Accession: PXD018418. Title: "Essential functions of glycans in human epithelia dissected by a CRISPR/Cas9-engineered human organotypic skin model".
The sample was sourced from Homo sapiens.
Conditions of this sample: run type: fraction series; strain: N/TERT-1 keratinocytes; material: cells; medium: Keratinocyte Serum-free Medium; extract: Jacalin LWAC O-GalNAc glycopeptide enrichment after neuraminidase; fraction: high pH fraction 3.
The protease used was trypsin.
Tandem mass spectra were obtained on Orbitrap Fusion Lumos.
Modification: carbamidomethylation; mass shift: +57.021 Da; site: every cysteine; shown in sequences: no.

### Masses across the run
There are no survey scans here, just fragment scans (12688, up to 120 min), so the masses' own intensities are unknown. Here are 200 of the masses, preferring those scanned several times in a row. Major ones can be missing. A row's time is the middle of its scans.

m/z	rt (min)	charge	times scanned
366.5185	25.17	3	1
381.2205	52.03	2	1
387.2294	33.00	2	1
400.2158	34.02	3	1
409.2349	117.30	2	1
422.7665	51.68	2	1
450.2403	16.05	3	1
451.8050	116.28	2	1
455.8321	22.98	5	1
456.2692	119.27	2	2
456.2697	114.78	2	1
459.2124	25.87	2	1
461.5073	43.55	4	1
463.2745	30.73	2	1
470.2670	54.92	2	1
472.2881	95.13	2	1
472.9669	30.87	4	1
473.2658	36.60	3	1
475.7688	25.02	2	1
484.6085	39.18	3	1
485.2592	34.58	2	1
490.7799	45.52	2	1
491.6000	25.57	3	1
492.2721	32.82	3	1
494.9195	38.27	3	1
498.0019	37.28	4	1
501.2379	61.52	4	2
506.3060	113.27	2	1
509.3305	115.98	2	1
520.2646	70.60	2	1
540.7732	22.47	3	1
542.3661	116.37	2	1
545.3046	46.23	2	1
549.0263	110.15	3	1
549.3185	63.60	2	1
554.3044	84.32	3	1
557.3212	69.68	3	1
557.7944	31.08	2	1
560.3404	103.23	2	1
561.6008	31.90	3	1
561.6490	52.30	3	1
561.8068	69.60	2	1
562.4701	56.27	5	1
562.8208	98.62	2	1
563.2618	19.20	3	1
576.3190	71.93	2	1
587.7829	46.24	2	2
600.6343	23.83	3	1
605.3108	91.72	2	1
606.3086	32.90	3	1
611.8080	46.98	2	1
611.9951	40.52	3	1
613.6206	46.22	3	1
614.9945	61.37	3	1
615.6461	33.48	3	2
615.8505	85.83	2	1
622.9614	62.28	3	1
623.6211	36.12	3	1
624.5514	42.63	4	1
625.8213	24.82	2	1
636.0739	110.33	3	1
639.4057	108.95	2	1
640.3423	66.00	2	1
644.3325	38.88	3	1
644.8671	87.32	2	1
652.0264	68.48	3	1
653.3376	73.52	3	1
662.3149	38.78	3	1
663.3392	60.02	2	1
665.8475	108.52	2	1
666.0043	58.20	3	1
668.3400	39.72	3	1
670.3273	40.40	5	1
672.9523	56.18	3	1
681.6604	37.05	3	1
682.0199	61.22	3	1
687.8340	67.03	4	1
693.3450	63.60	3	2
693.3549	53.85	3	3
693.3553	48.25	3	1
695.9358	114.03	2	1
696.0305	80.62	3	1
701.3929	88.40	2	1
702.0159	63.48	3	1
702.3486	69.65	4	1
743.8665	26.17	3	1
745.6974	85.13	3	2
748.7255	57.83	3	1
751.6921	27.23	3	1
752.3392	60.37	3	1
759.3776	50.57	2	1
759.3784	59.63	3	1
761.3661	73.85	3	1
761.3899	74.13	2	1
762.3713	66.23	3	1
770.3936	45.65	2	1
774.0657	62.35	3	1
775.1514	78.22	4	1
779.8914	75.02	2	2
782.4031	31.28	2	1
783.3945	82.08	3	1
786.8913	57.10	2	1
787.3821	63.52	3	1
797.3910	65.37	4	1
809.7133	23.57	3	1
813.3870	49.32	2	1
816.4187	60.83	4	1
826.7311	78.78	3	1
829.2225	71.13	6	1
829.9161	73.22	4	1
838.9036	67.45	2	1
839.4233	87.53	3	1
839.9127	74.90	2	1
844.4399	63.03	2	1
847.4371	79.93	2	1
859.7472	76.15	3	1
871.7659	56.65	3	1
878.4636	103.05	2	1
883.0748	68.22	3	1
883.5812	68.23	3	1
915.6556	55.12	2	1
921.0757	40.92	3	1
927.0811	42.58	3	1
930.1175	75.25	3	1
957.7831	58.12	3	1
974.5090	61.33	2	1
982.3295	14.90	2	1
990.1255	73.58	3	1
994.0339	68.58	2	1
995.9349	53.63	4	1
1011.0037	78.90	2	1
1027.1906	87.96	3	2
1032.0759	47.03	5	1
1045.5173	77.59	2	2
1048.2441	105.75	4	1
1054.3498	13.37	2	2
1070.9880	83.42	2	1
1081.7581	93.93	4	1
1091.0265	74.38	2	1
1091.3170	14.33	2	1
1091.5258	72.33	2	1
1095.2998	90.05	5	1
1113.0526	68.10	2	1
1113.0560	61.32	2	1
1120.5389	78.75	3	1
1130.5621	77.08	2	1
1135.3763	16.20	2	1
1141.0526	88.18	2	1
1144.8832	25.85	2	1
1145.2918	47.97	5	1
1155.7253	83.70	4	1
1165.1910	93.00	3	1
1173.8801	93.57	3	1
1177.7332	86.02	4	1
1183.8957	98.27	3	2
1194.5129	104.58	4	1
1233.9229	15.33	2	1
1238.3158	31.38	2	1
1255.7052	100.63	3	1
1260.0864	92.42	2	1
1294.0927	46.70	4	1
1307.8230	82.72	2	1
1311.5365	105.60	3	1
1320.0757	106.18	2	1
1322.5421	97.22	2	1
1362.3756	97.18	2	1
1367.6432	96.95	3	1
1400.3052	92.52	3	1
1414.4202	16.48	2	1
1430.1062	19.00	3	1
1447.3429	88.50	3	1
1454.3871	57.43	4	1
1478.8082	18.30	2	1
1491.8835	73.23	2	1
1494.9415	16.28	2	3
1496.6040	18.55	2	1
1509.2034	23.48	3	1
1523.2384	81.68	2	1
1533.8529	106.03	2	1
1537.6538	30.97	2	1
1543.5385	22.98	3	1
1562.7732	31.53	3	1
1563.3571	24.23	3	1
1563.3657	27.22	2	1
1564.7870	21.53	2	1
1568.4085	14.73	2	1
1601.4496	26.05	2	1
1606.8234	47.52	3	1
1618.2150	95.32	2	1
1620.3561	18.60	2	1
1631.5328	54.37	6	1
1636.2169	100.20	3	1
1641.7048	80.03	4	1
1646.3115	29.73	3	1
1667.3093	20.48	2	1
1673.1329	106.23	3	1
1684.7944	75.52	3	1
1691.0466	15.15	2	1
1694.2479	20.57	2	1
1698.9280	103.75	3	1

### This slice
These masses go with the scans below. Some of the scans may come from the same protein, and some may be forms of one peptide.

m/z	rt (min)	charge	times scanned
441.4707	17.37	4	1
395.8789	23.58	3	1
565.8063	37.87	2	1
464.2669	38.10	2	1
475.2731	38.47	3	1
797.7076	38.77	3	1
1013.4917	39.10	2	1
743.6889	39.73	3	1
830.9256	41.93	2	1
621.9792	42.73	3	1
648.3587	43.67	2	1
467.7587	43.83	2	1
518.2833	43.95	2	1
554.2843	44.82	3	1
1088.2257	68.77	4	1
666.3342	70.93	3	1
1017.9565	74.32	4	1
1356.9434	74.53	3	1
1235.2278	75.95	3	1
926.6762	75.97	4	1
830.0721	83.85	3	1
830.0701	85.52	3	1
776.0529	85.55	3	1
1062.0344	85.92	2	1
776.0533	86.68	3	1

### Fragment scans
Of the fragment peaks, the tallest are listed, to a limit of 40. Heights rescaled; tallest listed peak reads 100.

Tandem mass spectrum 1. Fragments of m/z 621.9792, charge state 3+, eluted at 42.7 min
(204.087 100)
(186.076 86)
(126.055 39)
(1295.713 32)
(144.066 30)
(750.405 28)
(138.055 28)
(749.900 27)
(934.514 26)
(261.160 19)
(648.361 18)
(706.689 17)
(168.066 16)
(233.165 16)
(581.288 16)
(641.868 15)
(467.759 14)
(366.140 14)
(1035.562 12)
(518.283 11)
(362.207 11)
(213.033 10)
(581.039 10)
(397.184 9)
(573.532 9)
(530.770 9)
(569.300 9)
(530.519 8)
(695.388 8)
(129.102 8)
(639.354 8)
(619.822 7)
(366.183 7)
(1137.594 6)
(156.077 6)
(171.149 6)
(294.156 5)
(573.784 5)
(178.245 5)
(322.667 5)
Ions assigned:
* 129.102 = y1-H2O
* 138.055 = HexNAc fragment
* 144.066 = HexNAc fragment
* 168.066 = HexNAc-2H2O
* 186.076 = HexNAc-H2O
* 204.087 = HexNAc
* 233.165 = a2
* 261.160 = b2
* 362.207 = b3
* 366.140 = HexHexNAc
* 467.759 = b9++
* 518.283 = b10++
* 648.361 = Y0++
* 695.388 = y6
* 749.900 = Y1++
* 750.405 = Y1++ iso1
* 934.514 = b9
* 1035.562 = b10
* 1295.713 = Y0
Rank 1: IFTPAAPVHTNK with O-linked sugar of composition HexNAc2Hex1 (+568.212 Da) (unlocalised)
Assignment confidence: 90%
Close rivals: n/a
Source protein: Putative divalent cation/proton antiporter TMEM165 (TMEM165, Q9HC07)

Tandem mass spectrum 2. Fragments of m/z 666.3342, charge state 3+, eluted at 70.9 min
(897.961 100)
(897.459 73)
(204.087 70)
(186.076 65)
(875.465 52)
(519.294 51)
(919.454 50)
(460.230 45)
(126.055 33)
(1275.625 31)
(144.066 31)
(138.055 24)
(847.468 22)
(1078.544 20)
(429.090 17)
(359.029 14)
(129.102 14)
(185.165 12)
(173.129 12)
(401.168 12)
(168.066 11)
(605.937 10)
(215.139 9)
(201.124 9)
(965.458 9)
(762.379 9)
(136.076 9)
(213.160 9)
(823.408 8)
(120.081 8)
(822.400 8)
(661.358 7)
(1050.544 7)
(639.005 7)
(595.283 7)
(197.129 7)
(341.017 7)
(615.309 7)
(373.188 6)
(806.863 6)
Ions assigned: nothing assigned
Rank 1: no peptide assigned

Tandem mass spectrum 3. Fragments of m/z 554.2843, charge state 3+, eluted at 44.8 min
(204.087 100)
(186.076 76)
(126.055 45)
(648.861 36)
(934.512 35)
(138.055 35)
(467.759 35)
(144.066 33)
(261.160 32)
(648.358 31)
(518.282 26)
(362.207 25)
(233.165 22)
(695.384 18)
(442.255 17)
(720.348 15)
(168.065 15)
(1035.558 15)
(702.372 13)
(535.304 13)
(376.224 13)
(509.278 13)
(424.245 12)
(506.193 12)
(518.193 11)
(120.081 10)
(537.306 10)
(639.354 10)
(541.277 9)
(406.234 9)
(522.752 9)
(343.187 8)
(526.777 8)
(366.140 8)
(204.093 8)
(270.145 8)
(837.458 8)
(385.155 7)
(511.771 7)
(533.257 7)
Ions assigned:
* 120.081 = imm(F)
* 138.055 = HexNAc fragment
* 144.066 = HexNAc fragment
* 168.065 = HexNAc-2H2O
* 186.076 = HexNAc-H2O
* 204.087 = HexNAc
* 233.165 = a2
* 261.160 = b2
* 270.145 = internal TPA
* 362.207 = b3
* 366.140 = HexHexNAc
* 467.759 = b9++
* 509.278 = b10-H2O++
* 518.282 = b10++
* 648.358 = Y0++
* 648.861 = Y0++ iso1
* 695.384 = y6
* 837.458 = y8
* 934.512 = b9
* 1035.558 = b10
Rank 1: IFTPAAPVHTNK with O-linked sugar of composition HexNAc1Hex1 (+365.132 Da); the site is not settled
Assignment confidence: 90%
Close rivals: n/a
Source protein: Putative divalent cation/proton antiporter TMEM165 (TMEM165, Q9HC07)

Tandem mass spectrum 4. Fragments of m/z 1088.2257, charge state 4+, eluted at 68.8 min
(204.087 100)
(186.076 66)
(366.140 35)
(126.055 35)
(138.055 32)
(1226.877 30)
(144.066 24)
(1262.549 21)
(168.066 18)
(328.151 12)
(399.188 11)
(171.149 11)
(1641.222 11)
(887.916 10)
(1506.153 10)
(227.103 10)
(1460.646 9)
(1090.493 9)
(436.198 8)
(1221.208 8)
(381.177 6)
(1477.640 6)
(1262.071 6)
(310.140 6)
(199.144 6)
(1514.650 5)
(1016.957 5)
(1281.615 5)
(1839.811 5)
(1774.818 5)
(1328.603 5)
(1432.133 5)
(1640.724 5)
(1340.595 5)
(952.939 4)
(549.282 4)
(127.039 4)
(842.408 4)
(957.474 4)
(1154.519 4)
Ions assigned: nothing assigned
Rank 1: no peptide assigned

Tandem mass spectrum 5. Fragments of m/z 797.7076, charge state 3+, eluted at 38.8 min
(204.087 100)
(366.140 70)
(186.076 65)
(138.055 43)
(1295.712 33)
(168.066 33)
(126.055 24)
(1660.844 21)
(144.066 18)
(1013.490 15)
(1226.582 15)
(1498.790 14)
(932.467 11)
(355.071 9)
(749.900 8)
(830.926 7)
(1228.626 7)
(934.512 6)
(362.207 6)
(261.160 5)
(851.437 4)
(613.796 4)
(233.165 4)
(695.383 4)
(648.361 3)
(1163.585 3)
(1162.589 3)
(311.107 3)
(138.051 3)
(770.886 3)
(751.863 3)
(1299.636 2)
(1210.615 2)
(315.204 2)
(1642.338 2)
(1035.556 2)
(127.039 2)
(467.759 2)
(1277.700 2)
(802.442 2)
Ions assigned:
* 138.055 = HexNAc fragment
* 144.066 = HexNAc fragment
* 168.066 = HexNAc-2H2O
* 186.076 = HexNAc-H2O
* 204.087 = HexNAc
* 233.165 = a2
* 261.160 = b2
* 362.207 = b3
* 366.140 = HexHexNAc
* 467.759 = b9++
* 648.361 = Y0++
* 695.383 = y6
* 749.900 = Y1++
* 934.512 = b9
* 1035.556 = b10
* 1295.712 = Y0
* 1498.790 = Y1
Rank 1: IFTPAAPVHTNK + O-linked sugar of composition HexNAc3Hex3 (+1095.397 Da) (site open)
Assignment confidence: 90%
Close rivals: n/a
Source protein: Putative divalent cation/proton antiporter TMEM165 (TMEM165, Q9HC07)

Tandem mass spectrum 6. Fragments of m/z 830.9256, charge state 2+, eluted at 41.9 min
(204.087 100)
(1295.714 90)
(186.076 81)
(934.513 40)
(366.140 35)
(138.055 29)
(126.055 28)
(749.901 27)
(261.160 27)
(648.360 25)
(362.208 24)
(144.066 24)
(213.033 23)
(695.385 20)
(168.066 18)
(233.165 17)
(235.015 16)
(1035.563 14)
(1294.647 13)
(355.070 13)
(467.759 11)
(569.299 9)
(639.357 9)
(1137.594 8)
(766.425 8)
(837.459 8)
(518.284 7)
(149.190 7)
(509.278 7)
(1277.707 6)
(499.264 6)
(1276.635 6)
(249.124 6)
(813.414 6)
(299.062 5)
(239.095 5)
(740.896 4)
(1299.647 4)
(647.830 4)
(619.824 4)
Ions assigned:
* 138.055 = HexNAc fragment
* 144.066 = HexNAc fragment
* 168.066 = HexNAc-2H2O
* 186.076 = HexNAc-H2O
* 204.087 = HexNAc
* 233.165 = a2
* 249.124 = internal FT
* 261.160 = b2
* 362.208 = b3
* 366.140 = HexHexNAc
* 467.759 = b9++
* 499.264 = y4
* 509.278 = b10-H2O++
* 518.284 = b10++
* 648.360 = Y0++
* 695.385 = y6
* 749.901 = Y1++
* 766.425 = y7
* 837.459 = y8
* 934.513 = b9
* 1035.563 = b10
* 1295.714 = Y0
Rank 1: IFTPAAPVHTNK and O-linked sugar of composition HexNAc1Hex1 (+365.132 Da), position not fixed by the fragments
Assignment confidence: 90%
Close rivals: n/a
Source protein: Putative divalent cation/proton antiporter TMEM165 (TMEM165, Q9HC07)

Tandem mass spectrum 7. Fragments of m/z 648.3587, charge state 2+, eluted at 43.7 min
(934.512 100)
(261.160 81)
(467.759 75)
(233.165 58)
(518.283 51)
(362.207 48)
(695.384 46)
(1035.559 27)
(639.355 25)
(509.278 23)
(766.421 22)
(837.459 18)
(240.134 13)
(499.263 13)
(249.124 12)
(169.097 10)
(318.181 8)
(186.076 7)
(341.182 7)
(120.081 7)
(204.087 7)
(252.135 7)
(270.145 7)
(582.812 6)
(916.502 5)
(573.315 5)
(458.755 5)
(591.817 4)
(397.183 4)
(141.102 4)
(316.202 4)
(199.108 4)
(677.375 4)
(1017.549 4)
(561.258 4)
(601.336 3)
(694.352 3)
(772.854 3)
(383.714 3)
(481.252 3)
Ions assigned:
* 120.081 = imm(F)
* 141.102 = internal PA-CO
* 169.097 = internal PA
* 199.108 = internal TP
* 233.165 = a2
* 240.134 = internal PAA
* 249.124 = internal FT
* 252.135 = internal TPA-H2O
* 261.160 = b2
* 270.145 = internal TPA
* 341.182 = internal TPAA
* 362.207 = b3
* 383.714 = y7++
* 458.755 = b9-H2O++
* 467.759 = b9++
* 481.252 = y4-H2O
* 499.263 = y4
* 509.278 = b10-H2O++
* 518.283 = b10++
* 573.315 = internal PAAPVH
* 582.812 = y11-H2O++
* 591.817 = y11++
* 601.336 = b6
* 639.355 = precursor-H2O++
* 677.375 = y6-H2O
* 695.384 = y6
* 766.421 = y7
* 837.459 = y8
* 916.502 = b9-H2O
* 934.512 = b9
* 1017.549 = b10-H2O
* 1035.559 = b10
Rank 1: IFTPAAPVHTNK
Assignment confidence: 99%
Close rivals: n/a
Source protein: Putative divalent cation/proton antiporter TMEM165 (TMEM165, Q9HC07)

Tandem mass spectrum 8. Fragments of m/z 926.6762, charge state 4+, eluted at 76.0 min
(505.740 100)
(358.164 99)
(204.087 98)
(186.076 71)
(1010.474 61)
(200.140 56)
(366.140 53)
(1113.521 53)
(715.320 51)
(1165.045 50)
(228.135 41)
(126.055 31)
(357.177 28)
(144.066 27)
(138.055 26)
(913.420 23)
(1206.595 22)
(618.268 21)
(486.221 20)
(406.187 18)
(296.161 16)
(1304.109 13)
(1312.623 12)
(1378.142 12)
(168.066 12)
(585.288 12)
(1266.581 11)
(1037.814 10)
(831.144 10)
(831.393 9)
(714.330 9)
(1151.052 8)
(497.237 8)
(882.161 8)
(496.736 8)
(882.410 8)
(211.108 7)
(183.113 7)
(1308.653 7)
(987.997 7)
Ions assigned:
* 138.055 = HexNAc fragment
* 144.066 = HexNAc fragment
* 168.066 = HexNAc-2H2O
* 186.076 = HexNAc-H2O
* 200.140 = a2
* 204.087 = HexNAc
* 211.108 = b2-NH3
* 228.135 = b2
* 296.161 = internal PPT
* 357.177 = b3
* 358.164 = y6++
* 366.140 = HexHexNAc
* 406.187 = y3
* 486.221 = b4
* 496.736 = y9-H2O++
* 497.237 = y9-H2O++ iso1
* 505.740 = y9++
* 585.288 = b5
* 618.268 = y5
* 714.330 = b6
* 715.320 = y6
* 913.420 = y8
* 987.997 = y18++
* 1010.474 = y9
* 1037.814 = y27+++
* 1113.521 = Y0+++
* 1151.052 = y21-NH3++
* 1165.045 = b20++
* 1206.595 = y11
* 1304.109 = b23-NH3++
* 1312.623 = b23++
Rank 1: NLEEVEFCVEDKPGTHFTPVPPTPPDACR plus O-linked sugar of composition HexNAc1Hex1 (+365.132 Da), site not determined
Assignment confidence: 90%
Close rivals: n/a
Source protein: Agrin (AGRN, O00468)

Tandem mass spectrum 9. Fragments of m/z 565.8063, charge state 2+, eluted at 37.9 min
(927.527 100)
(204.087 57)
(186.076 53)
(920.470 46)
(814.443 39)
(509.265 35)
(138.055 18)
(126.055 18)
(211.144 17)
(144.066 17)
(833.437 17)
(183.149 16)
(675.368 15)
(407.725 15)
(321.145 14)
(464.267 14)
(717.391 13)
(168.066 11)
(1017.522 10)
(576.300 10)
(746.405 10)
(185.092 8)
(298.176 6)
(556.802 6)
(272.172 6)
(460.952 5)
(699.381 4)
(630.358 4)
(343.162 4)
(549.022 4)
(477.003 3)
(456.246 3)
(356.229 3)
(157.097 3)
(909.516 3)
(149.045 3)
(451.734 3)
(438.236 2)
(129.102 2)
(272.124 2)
Ions assigned:
* 138.055 = HexNAc fragment
* 144.066 = HexNAc fragment
* 157.097 = internal PS-CO
* 168.066 = HexNAc-2H2O
* 183.149 = a2
* 185.092 = internal PS
* 186.076 = HexNAc-H2O
* 204.087 = HexNAc
* 211.144 = b2
* 272.124 = internal PSS
* 272.172 = y2
* 298.176 = b3
* 343.162 = internal PSSA
* 407.725 = y8++
* 438.236 = b5-H2O
* 456.246 = b5
* 464.267 = Y0++
* 630.358 = y6
* 699.381 = y7-H2O
* 717.391 = y7
* 814.443 = y8
* 927.527 = Y0
Rank 1: LPSSAVTPR + O-linked sugar of composition HexNAc1 (+203.079 Da) (site open)
Assignment confidence: 90%
Close rivals: n/a
Source protein: Agrin (AGRN, O00468)

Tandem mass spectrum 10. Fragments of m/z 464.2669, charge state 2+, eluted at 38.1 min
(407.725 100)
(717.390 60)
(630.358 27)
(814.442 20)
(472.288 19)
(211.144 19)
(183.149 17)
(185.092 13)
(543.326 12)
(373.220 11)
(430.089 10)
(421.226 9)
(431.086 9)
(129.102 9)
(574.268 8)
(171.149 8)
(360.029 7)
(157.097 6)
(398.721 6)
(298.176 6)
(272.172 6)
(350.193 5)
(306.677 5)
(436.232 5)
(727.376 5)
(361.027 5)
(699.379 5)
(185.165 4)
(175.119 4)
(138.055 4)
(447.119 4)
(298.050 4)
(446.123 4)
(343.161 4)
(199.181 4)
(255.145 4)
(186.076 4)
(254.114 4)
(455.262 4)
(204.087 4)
Ions assigned:
* 157.097 = internal PS-CO
* 175.119 = y1
* 183.149 = a2
* 185.092 = internal PS
* 211.144 = b2
* 255.145 = y2-NH3
* 272.172 = y2
* 298.176 = b3
* 306.677 = y6-H2O++
* 343.161 = internal PSSA
* 350.193 = y7-H2O++
* 373.220 = y3
* 398.721 = y8-H2O++
* 407.725 = y8++
* 455.262 = precursor-H2O++
* 472.288 = y4
* 543.326 = y5
* 630.358 = y6
* 699.379 = y7-H2O
* 717.390 = y7
* 814.442 = y8
Rank 1: LPSSAVTPR
Assignment confidence: 99%
Close rivals: n/a
Source protein: Agrin (AGRN, O00468)

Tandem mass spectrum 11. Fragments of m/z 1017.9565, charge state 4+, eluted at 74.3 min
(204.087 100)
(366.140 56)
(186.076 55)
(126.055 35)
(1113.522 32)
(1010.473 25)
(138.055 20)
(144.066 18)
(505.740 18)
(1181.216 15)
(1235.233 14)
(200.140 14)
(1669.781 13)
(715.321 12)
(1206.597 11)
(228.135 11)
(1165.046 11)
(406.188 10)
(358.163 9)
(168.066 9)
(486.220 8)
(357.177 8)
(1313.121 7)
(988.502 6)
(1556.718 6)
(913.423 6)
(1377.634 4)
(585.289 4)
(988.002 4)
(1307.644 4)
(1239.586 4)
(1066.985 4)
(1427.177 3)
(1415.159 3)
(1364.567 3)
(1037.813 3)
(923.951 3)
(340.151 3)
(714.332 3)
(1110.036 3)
Ions assigned:
* 138.055 = HexNAc fragment
* 144.066 = HexNAc fragment
* 168.066 = HexNAc-2H2O
* 186.076 = HexNAc-H2O
* 200.140 = a2
* 204.087 = HexNAc
* 228.135 = b2
* 340.151 = b3-NH3
* 357.177 = b3
* 358.163 = y6++
* 366.140 = HexHexNAc
* 406.188 = y3
* 486.220 = b4
* 505.740 = y9++
* 585.289 = b5
* 714.332 = b6
* 715.321 = y6
* 913.423 = y8
* 923.951 = y17++
* 988.002 = y18++
* 988.502 = y18++ iso1
* 1010.473 = y9
* 1037.813 = y27+++
* 1066.985 = b18++
* 1110.036 = y20++
* 1113.522 = Y0+++
* 1165.046 = b20++
* 1181.216 = Y1+++
* 1206.597 = y11
* 1239.586 = y22++
* 1307.644 = y12
* 1313.121 = y23++
* 1364.567 = b11
* 1377.634 = y24++
* 1427.177 = y25++
* 1669.781 = Y0++
Rank 1: NLEEVEFCVEDKPGTHFTPVPPTPPDACR with O-linked sugar of composition HexNAc2Hex2 (+730.264 Da); the site is not settled
Assignment confidence: 90%
Close rivals: n/a
Source protein: Agrin (AGRN, O00468)

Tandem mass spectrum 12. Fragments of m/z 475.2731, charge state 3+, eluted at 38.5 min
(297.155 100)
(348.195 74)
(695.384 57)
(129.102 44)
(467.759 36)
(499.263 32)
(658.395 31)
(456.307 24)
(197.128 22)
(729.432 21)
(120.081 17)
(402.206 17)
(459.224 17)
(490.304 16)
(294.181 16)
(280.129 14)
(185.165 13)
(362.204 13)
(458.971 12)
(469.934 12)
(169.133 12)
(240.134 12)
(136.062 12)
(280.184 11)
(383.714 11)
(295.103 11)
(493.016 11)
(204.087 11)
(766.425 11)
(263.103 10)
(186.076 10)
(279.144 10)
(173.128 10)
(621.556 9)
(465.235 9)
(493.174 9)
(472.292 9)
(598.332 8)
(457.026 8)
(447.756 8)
Compared with scan 7, the neutral mass is about 128.09 Da heavier. Recurring here: scan 7's y4, y6, y7 and y7++. Moved by the same mass: that scan's b3 to 490.304 (b4 here), b6 to 729.432 (b7 here).
Ions assigned:
* 120.081 = imm(F)
* 129.102 = y1-H2O
* 169.133 = internal PV-CO
* 197.128 = internal PV
* 240.134 = internal PAA
* 294.181 = b5++
* 348.195 = y6++
* 362.204 = y3
* 383.714 = y7++
* 467.759 = y9++
* 472.292 = b4-H2O
* 490.304 = b4
* 499.263 = y4
* 598.332 = y5
* 658.395 = b6
* 695.384 = y6
* 729.432 = b7
* 766.425 = y7
Rank 1: KIFTPAAPVHTNK
Assignment confidence: 99%
Close rivals: n/a
Source protein: Putative divalent cation/proton antiporter TMEM165 (TMEM165, Q9HC07)

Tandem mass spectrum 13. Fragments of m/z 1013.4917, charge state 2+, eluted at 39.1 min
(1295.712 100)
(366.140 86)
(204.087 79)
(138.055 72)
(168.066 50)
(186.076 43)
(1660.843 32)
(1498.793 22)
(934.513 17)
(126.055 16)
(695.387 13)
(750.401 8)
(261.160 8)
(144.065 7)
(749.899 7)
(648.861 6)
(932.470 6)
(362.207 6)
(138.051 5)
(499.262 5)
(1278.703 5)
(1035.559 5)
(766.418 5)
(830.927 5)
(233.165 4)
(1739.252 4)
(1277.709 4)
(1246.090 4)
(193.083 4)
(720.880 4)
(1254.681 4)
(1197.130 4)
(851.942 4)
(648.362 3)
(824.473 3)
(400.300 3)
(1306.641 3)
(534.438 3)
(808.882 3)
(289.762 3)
Ions assigned:
* 138.055 = HexNAc fragment
* 144.065 = HexNAc fragment
* 168.066 = HexNAc-2H2O
* 186.076 = HexNAc-H2O
* 204.087 = HexNAc
* 233.165 = a2
* 261.160 = b2
* 362.207 = b3
* 366.140 = HexHexNAc
* 499.262 = y4
* 648.362 = Y0++
* 695.387 = y6
* 749.899 = Y1++
* 750.401 = Y1++ iso1
* 766.418 = y7
* 934.513 = b9
* 1035.559 = b10
* 1295.712 = Y0
* 1498.793 = Y1
Rank 1: IFTPAAPVHTNK, carrying O-linked sugar of composition HexNAc2Hex2 (+730.264 Da) at an undetermined site
Assignment confidence: 90%
Close rivals: n/a
Source protein: Putative divalent cation/proton antiporter TMEM165 (TMEM165, Q9HC07)

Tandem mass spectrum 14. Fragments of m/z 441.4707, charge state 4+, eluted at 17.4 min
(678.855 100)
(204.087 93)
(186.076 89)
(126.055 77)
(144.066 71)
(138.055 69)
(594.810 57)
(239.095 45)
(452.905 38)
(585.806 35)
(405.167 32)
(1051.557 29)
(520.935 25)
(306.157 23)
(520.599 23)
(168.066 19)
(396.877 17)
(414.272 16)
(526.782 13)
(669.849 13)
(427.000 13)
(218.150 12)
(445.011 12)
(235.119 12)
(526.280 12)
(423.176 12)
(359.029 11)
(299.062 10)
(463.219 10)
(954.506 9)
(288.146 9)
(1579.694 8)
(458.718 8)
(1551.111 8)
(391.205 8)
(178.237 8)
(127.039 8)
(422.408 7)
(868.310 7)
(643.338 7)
Ions assigned:
* 138.055 = HexNAc fragment
* 144.066 = HexNAc fragment
* 168.066 = HexNAc-2H2O
* 186.076 = HexNAc-H2O
* 204.087 = HexNAc
* 218.150 = y2
* 235.119 = internal PH
* 288.146 = b3-H2O
* 306.157 = b3
* 396.877 = y11+++
* 414.272 = y4
* 452.905 = Y0+++
* 463.219 = b9-H2O++
* 520.599 = Y1+++
* 520.935 = Y1+++ iso1
* 526.280 = y10++
* 526.782 = y10++ iso1
* 585.806 = y11-H2O++
* 594.810 = y11++
* 643.338 = y12++
* 678.855 = Y0++
* 954.506 = y9
* 1051.557 = y10
Rank 1: APHPSHTSQPVAK with O-linked sugar of composition HexNAc2 (+406.159 Da) (unlocalised)
Assignment confidence: 90%
Close rivals: n/a
Source protein: Agrin (AGRN, O00468)

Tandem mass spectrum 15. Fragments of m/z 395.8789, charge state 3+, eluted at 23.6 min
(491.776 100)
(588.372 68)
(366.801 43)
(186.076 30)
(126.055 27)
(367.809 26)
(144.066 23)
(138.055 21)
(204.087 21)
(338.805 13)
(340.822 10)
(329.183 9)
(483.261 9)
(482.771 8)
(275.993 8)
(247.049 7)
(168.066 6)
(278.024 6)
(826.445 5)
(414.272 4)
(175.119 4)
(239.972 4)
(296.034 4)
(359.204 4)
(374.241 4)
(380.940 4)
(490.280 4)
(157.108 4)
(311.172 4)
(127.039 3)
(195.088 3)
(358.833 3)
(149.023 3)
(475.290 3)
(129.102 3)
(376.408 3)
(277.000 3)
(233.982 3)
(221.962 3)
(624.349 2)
Ions assigned: nothing assigned
Rank 1: unidentified

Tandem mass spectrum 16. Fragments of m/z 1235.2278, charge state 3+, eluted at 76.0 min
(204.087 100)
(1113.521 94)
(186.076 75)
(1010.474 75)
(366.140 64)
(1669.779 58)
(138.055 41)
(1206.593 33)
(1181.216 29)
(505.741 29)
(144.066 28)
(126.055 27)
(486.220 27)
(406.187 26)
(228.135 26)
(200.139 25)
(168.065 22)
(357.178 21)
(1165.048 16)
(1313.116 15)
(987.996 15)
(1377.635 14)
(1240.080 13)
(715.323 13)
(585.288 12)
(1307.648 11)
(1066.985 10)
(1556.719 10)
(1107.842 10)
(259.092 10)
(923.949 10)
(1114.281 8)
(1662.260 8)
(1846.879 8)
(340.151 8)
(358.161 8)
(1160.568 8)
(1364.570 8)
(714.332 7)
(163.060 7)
Ions assigned:
* 138.055 = HexNAc fragment
* 144.066 = HexNAc fragment
* 168.065 = HexNAc-2H2O
* 186.076 = HexNAc-H2O
* 200.139 = a2
* 204.087 = HexNAc
* 228.135 = b2
* 259.092 = internal EE
* 340.151 = b3-NH3
* 357.178 = b3
* 358.161 = y6++
* 366.140 = HexHexNAc
* 406.187 = y3
* 486.220 = b4
* 505.741 = y9++
* 585.288 = b5
* 714.332 = b6
* 715.323 = y6
* 923.949 = y17++
* 987.996 = y18++
* 1010.474 = y9
* 1066.985 = b18++
* 1113.521 = Y0+++
* 1165.048 = b20++
* 1181.216 = Y1+++
* 1206.593 = y11
* 1307.648 = y12
* 1313.116 = y23++
* 1364.570 = b11
* 1377.635 = y24++
* 1669.779 = Y0++
* 1846.879 = y17
Rank 1: NLEEVEFCVEDKPGTHFTPVPPTPPDACR + O-linked sugar of composition HexNAc1Hex1 (+365.132 Da) (site open)
Assignment confidence: 90%
Close rivals: n/a
Source protein: Agrin (AGRN, O00468)

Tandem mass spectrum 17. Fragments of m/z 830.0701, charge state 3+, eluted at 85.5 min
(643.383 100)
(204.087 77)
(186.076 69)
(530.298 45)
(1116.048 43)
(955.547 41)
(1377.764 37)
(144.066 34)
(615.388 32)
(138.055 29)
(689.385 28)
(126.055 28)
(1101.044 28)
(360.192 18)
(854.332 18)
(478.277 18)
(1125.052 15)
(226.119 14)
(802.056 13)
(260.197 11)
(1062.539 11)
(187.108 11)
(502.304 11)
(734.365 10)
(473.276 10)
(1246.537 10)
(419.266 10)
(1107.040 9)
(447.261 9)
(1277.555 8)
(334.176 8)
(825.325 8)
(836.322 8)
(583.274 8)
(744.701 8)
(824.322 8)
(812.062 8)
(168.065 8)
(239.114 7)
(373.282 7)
Ions assigned: nothing assigned
Rank 1: unknown

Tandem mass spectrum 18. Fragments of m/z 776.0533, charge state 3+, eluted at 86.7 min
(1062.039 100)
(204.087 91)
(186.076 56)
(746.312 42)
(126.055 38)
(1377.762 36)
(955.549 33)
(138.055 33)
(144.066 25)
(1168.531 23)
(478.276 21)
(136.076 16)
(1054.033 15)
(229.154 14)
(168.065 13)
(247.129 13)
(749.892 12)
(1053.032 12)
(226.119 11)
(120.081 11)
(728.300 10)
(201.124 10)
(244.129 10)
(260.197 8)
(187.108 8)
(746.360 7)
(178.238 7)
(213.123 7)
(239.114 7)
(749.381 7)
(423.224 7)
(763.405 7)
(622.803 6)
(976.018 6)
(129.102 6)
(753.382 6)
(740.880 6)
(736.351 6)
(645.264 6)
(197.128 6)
Ions assigned: nothing assigned
Rank 1: unassigned

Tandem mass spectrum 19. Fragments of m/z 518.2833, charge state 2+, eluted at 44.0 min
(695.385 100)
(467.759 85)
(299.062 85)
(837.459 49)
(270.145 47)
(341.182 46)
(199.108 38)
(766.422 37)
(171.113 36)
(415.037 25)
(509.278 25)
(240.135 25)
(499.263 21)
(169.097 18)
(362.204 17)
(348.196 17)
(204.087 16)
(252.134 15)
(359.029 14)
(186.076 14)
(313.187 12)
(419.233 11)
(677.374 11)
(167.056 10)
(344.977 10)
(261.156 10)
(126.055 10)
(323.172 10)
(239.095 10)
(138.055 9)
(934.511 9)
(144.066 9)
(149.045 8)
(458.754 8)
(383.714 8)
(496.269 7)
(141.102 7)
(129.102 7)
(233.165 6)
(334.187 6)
Relative to scan 7, this peptide measures about 260.15 Da lighter. The peaks in common include scan 7's y4, y6, y7, y7++ and y8. Moved by the same mass: scan 7's b6 to 341.182 (b4 here).
Ions assigned:
* 129.102 = y1-H2O
* 141.102 = internal PA-CO
* 169.097 = internal PA
* 171.113 = a2
* 199.108 = b2
* 240.135 = internal PAA
* 252.134 = b3-H2O
* 261.156 = y2
* 270.145 = b3
* 313.187 = a4
* 323.172 = b4-H2O
* 334.187 = internal PVH
* 341.182 = b4
* 348.196 = y6++
* 362.204 = y3
* 383.714 = y7++
* 419.233 = y8++
* 458.754 = y9-H2O++
* 467.759 = y9++
* 499.263 = y4
* 509.278 = precursor-H2O++
* 677.374 = y6-H2O
* 695.385 = y6
* 766.422 = y7
* 837.459 = y8
* 934.511 = y9
Rank 1: TPAAPVHTNK
Assignment confidence: 99%
Close rivals: n/a
Source protein: Putative divalent cation/proton antiporter TMEM165 (TMEM165, Q9HC07)

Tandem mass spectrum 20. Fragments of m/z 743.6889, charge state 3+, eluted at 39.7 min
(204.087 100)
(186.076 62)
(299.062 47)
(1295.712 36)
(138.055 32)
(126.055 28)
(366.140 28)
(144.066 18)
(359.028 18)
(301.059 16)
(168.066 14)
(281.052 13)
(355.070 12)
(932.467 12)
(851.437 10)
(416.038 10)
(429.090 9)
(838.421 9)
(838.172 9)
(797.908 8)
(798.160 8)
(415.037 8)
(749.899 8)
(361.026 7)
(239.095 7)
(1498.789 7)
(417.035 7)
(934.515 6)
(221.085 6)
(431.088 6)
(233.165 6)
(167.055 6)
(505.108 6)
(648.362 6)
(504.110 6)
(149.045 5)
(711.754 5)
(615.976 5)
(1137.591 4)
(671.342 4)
Ions assigned: nothing assigned
Rank 1: no reliable match

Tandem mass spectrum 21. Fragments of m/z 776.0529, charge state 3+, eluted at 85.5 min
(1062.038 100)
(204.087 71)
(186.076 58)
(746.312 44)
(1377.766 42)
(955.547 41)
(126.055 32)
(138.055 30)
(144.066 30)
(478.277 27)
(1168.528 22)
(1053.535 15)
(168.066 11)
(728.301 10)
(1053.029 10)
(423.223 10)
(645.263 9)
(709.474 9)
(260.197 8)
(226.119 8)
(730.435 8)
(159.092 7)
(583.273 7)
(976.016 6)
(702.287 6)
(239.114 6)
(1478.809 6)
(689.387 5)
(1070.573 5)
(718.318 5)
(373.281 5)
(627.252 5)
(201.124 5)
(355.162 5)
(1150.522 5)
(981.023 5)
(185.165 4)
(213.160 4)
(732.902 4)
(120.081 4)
Ions assigned:
* 120.081 = imm(F)
* 138.055 = HexNAc fragment
* 144.066 = HexNAc fragment
* 168.066 = HexNAc-2H2O
* 186.076 = HexNAc-H2O
* 204.087 = HexNAc
* 226.119 = internal PQ
* 239.114 = internal TH
* 260.197 = y2
* 355.162 = internal PQE
* 373.281 = y3
* 423.223 = internal PPLD
* 478.277 = y8++
* 583.273 = internal PQELD
* 627.252 = b6-H2O
* 645.263 = b6
* 689.387 = y12++
* 718.318 = a7
* 728.301 = b7-H2O
* 730.435 = y6
* 746.312 = b7
* 955.547 = y8
* 976.016 = y17++
* 1062.038 = Y0++
* 1070.573 = y9
* 1150.522 = b11-H2O
* 1168.528 = b11
* 1377.766 = y12
* 1478.809 = y13
Rank 1: GDSFTHTPPLDPQELDILK plus O-linked sugar of composition HexNAc1 (+203.079 Da), site not determined
Assignment confidence: 90%
Close rivals: n/a
Source protein: Epidermal growth factor receptor (EGFR, P00533)

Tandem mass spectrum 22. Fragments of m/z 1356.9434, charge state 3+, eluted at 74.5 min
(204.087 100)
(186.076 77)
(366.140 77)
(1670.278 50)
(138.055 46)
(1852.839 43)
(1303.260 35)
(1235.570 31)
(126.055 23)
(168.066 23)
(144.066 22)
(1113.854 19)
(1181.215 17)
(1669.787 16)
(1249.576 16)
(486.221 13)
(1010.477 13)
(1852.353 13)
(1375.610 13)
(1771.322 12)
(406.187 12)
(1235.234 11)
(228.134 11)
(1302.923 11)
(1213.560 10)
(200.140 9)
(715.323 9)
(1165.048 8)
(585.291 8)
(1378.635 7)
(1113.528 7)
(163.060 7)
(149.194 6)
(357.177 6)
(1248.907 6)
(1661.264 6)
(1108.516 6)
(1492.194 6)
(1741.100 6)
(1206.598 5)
Ions assigned: nothing assigned
Rank 1: no peptide assigned

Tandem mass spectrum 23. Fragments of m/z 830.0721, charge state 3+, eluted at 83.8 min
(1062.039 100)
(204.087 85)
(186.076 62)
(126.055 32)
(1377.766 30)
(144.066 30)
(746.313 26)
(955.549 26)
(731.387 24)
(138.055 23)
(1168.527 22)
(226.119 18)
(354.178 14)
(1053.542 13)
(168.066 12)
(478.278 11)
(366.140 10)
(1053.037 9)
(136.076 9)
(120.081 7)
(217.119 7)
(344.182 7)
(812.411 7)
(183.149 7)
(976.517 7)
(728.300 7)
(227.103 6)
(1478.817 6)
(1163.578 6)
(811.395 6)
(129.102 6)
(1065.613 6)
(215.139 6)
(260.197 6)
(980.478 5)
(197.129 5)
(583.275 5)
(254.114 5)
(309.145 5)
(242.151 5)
Ions assigned: nothing assigned
Rank 1: none found

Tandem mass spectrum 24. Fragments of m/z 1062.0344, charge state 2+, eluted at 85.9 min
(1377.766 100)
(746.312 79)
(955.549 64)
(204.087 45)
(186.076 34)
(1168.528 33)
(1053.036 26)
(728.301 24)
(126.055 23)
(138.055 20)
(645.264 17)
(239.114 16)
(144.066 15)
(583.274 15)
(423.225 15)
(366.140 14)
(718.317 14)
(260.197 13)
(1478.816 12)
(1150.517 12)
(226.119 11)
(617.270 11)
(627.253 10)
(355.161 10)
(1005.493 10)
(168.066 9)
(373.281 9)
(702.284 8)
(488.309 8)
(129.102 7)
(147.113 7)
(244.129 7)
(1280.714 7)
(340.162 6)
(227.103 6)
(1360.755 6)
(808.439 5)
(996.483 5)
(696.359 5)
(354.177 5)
Ions assigned:
* 129.102 = y1-H2O
* 147.113 = y1
* 226.119 = internal PQ
* 239.114 = internal TH
* 260.197 = y2
* 340.162 = internal THT
* 355.161 = internal PQE
* 373.281 = y3
* 423.225 = internal PPLD
* 488.309 = y4
* 583.274 = internal PQELD
* 617.270 = a6
* 627.253 = b6-H2O
* 645.264 = b6
* 696.359 = internal PQELDI
* 718.317 = a7
* 728.301 = b7-H2O
* 746.312 = b7
* 808.439 = y14++
* 955.549 = y8
* 1053.036 = precursor-H2O++
* 1150.517 = b11-H2O
* 1168.528 = b11
* 1280.714 = y11
* 1377.766 = y12
* 1478.816 = y13
Rank 1: GDSFTHTPPLDPQELDILK
Assignment confidence: 99%
Close rivals: n/a
Source protein: Epidermal growth factor receptor (EGFR, P00533)

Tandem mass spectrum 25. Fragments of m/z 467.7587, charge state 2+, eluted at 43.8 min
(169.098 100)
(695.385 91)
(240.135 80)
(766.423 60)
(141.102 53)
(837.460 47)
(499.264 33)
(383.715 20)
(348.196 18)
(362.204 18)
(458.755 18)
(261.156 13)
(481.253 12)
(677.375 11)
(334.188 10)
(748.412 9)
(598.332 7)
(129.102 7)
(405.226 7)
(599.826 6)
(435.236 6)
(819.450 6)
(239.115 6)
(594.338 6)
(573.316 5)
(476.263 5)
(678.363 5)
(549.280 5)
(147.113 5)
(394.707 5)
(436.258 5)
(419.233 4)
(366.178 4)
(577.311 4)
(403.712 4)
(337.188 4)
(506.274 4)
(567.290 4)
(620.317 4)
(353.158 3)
Against scan 19, the neutral mass is about 101.05 Da lighter. Recurring here: that scan's y3, y4, y6, y6++, y7, y7++, y8 and y8++. Shifted by that mass: that scan's b3 to 169.098 (b2 here), b4 to 240.135 (b3 here).
Ions assigned:
* 129.102 = y1-H2O
* 141.102 = a2
* 147.113 = y1
* 169.098 = b2
* 239.115 = internal HT
* 240.135 = b3
* 261.156 = y2
* 334.188 = internal PVH
* 337.188 = b4
* 348.196 = y6++
* 353.158 = internal HTN
* 362.204 = y3
* 383.715 = y7++
* 394.707 = b8++
* 405.226 = internal APVH
* 419.233 = y8++
* 435.236 = internal PVHT
* 436.258 = b5
* 458.755 = precursor-H2O++
* 481.253 = y4-H2O
* 499.264 = y4
* 549.280 = internal PVHTN
* 573.316 = b6
* 598.332 = y5
* 677.375 = y6-H2O
* 678.363 = y6-NH3
* 695.385 = y6
* 748.412 = y7-H2O
* 766.423 = y7
* 819.450 = y8-H2O
* 837.460 = y8
Rank 1: PAAPVHTNK
Assignment confidence: 99%
Close rivals: n/a
Source protein: Putative divalent cation/proton antiporter TMEM165 (TMEM165, Q9HC07)

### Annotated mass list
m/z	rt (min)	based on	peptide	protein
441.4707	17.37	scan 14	APHPSHTSQPVAK + O-linked sugar of composition HexNAc2 (+406.159 Da) (site open)	AGRN
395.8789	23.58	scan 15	not assigned	-
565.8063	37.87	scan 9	LPSSAVTPR + O-linked sugar of composition HexNAc1 (+203.079 Da) (site open)	AGRN
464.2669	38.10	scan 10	LPSSAVTPR	AGRN
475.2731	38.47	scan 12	KIFTPAAPVHTNK	TMEM165
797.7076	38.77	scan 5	IFTPAAPVHTNK + O-linked sugar of composition HexNAc3Hex3 (+1095.397 Da) (site open)	TMEM165
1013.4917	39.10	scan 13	IFTPAAPVHTNK, carrying O-linked sugar of composition HexNAc2Hex2 (+730.264 Da) at an undetermined site	TMEM165
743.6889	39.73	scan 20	not assigned	-
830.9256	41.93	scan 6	IFTPAAPVHTNK with O-linked sugar of composition HexNAc1Hex1 (+365.132 Da); the site is not settled	TMEM165
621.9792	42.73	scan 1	IFTPAAPVHTNK, carrying O-linked sugar of composition HexNAc2Hex1 (+568.212 Da) at an undetermined site	TMEM165
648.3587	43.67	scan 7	IFTPAAPVHTNK	TMEM165
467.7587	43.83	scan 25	PAAPVHTNK	TMEM165
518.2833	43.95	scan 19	TPAAPVHTNK	TMEM165
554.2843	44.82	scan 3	IFTPAAPVHTNK + O-linked sugar of composition HexNAc1Hex1 (+365.132 Da) (site open)	TMEM165
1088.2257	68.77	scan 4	not assigned	-
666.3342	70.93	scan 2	not assigned	-
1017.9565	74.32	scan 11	NLEEVEFCVEDKPGTHFTPVPPTPPDACR with O-linked sugar of composition HexNAc2Hex2 (+730.264 Da) (unlocalised)	AGRN
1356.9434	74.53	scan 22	not assigned	-
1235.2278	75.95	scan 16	NLEEVEFCVEDKPGTHFTPVPPTPPDACR and O-linked sugar of composition HexNAc1Hex1 (+365.132 Da), position not fixed by the fragments	AGRN
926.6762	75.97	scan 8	NLEEVEFCVEDKPGTHFTPVPPTPPDACR with O-linked sugar of composition HexNAc1Hex1 (+365.132 Da) (unlocalised)	AGRN
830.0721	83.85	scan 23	not assigned	-
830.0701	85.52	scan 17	not assigned	-
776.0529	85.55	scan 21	GDSFTHTPPLDPQELDILK + O-linked sugar of composition HexNAc1 (+203.079 Da) (site open)	EGFR
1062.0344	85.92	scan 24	GDSFTHTPPLDPQELDILK	EGFR
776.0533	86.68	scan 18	not assigned	-

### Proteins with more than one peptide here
- Scans 1, 3, 5, 6, 7, 12, 13, 19 and 25: 4 peptides of Putative divalent cation/proton antiporter TMEM165 (TMEM165, Q9HC07). These scans cover residues 70-82 of its 324 residues.
- Scans 8, 9, 10, 11, 14 and 16: 3 peptides of Agrin (AGRN, O00468). These scans cover residues 145-173 and 1279-1300 of its 2068 residues.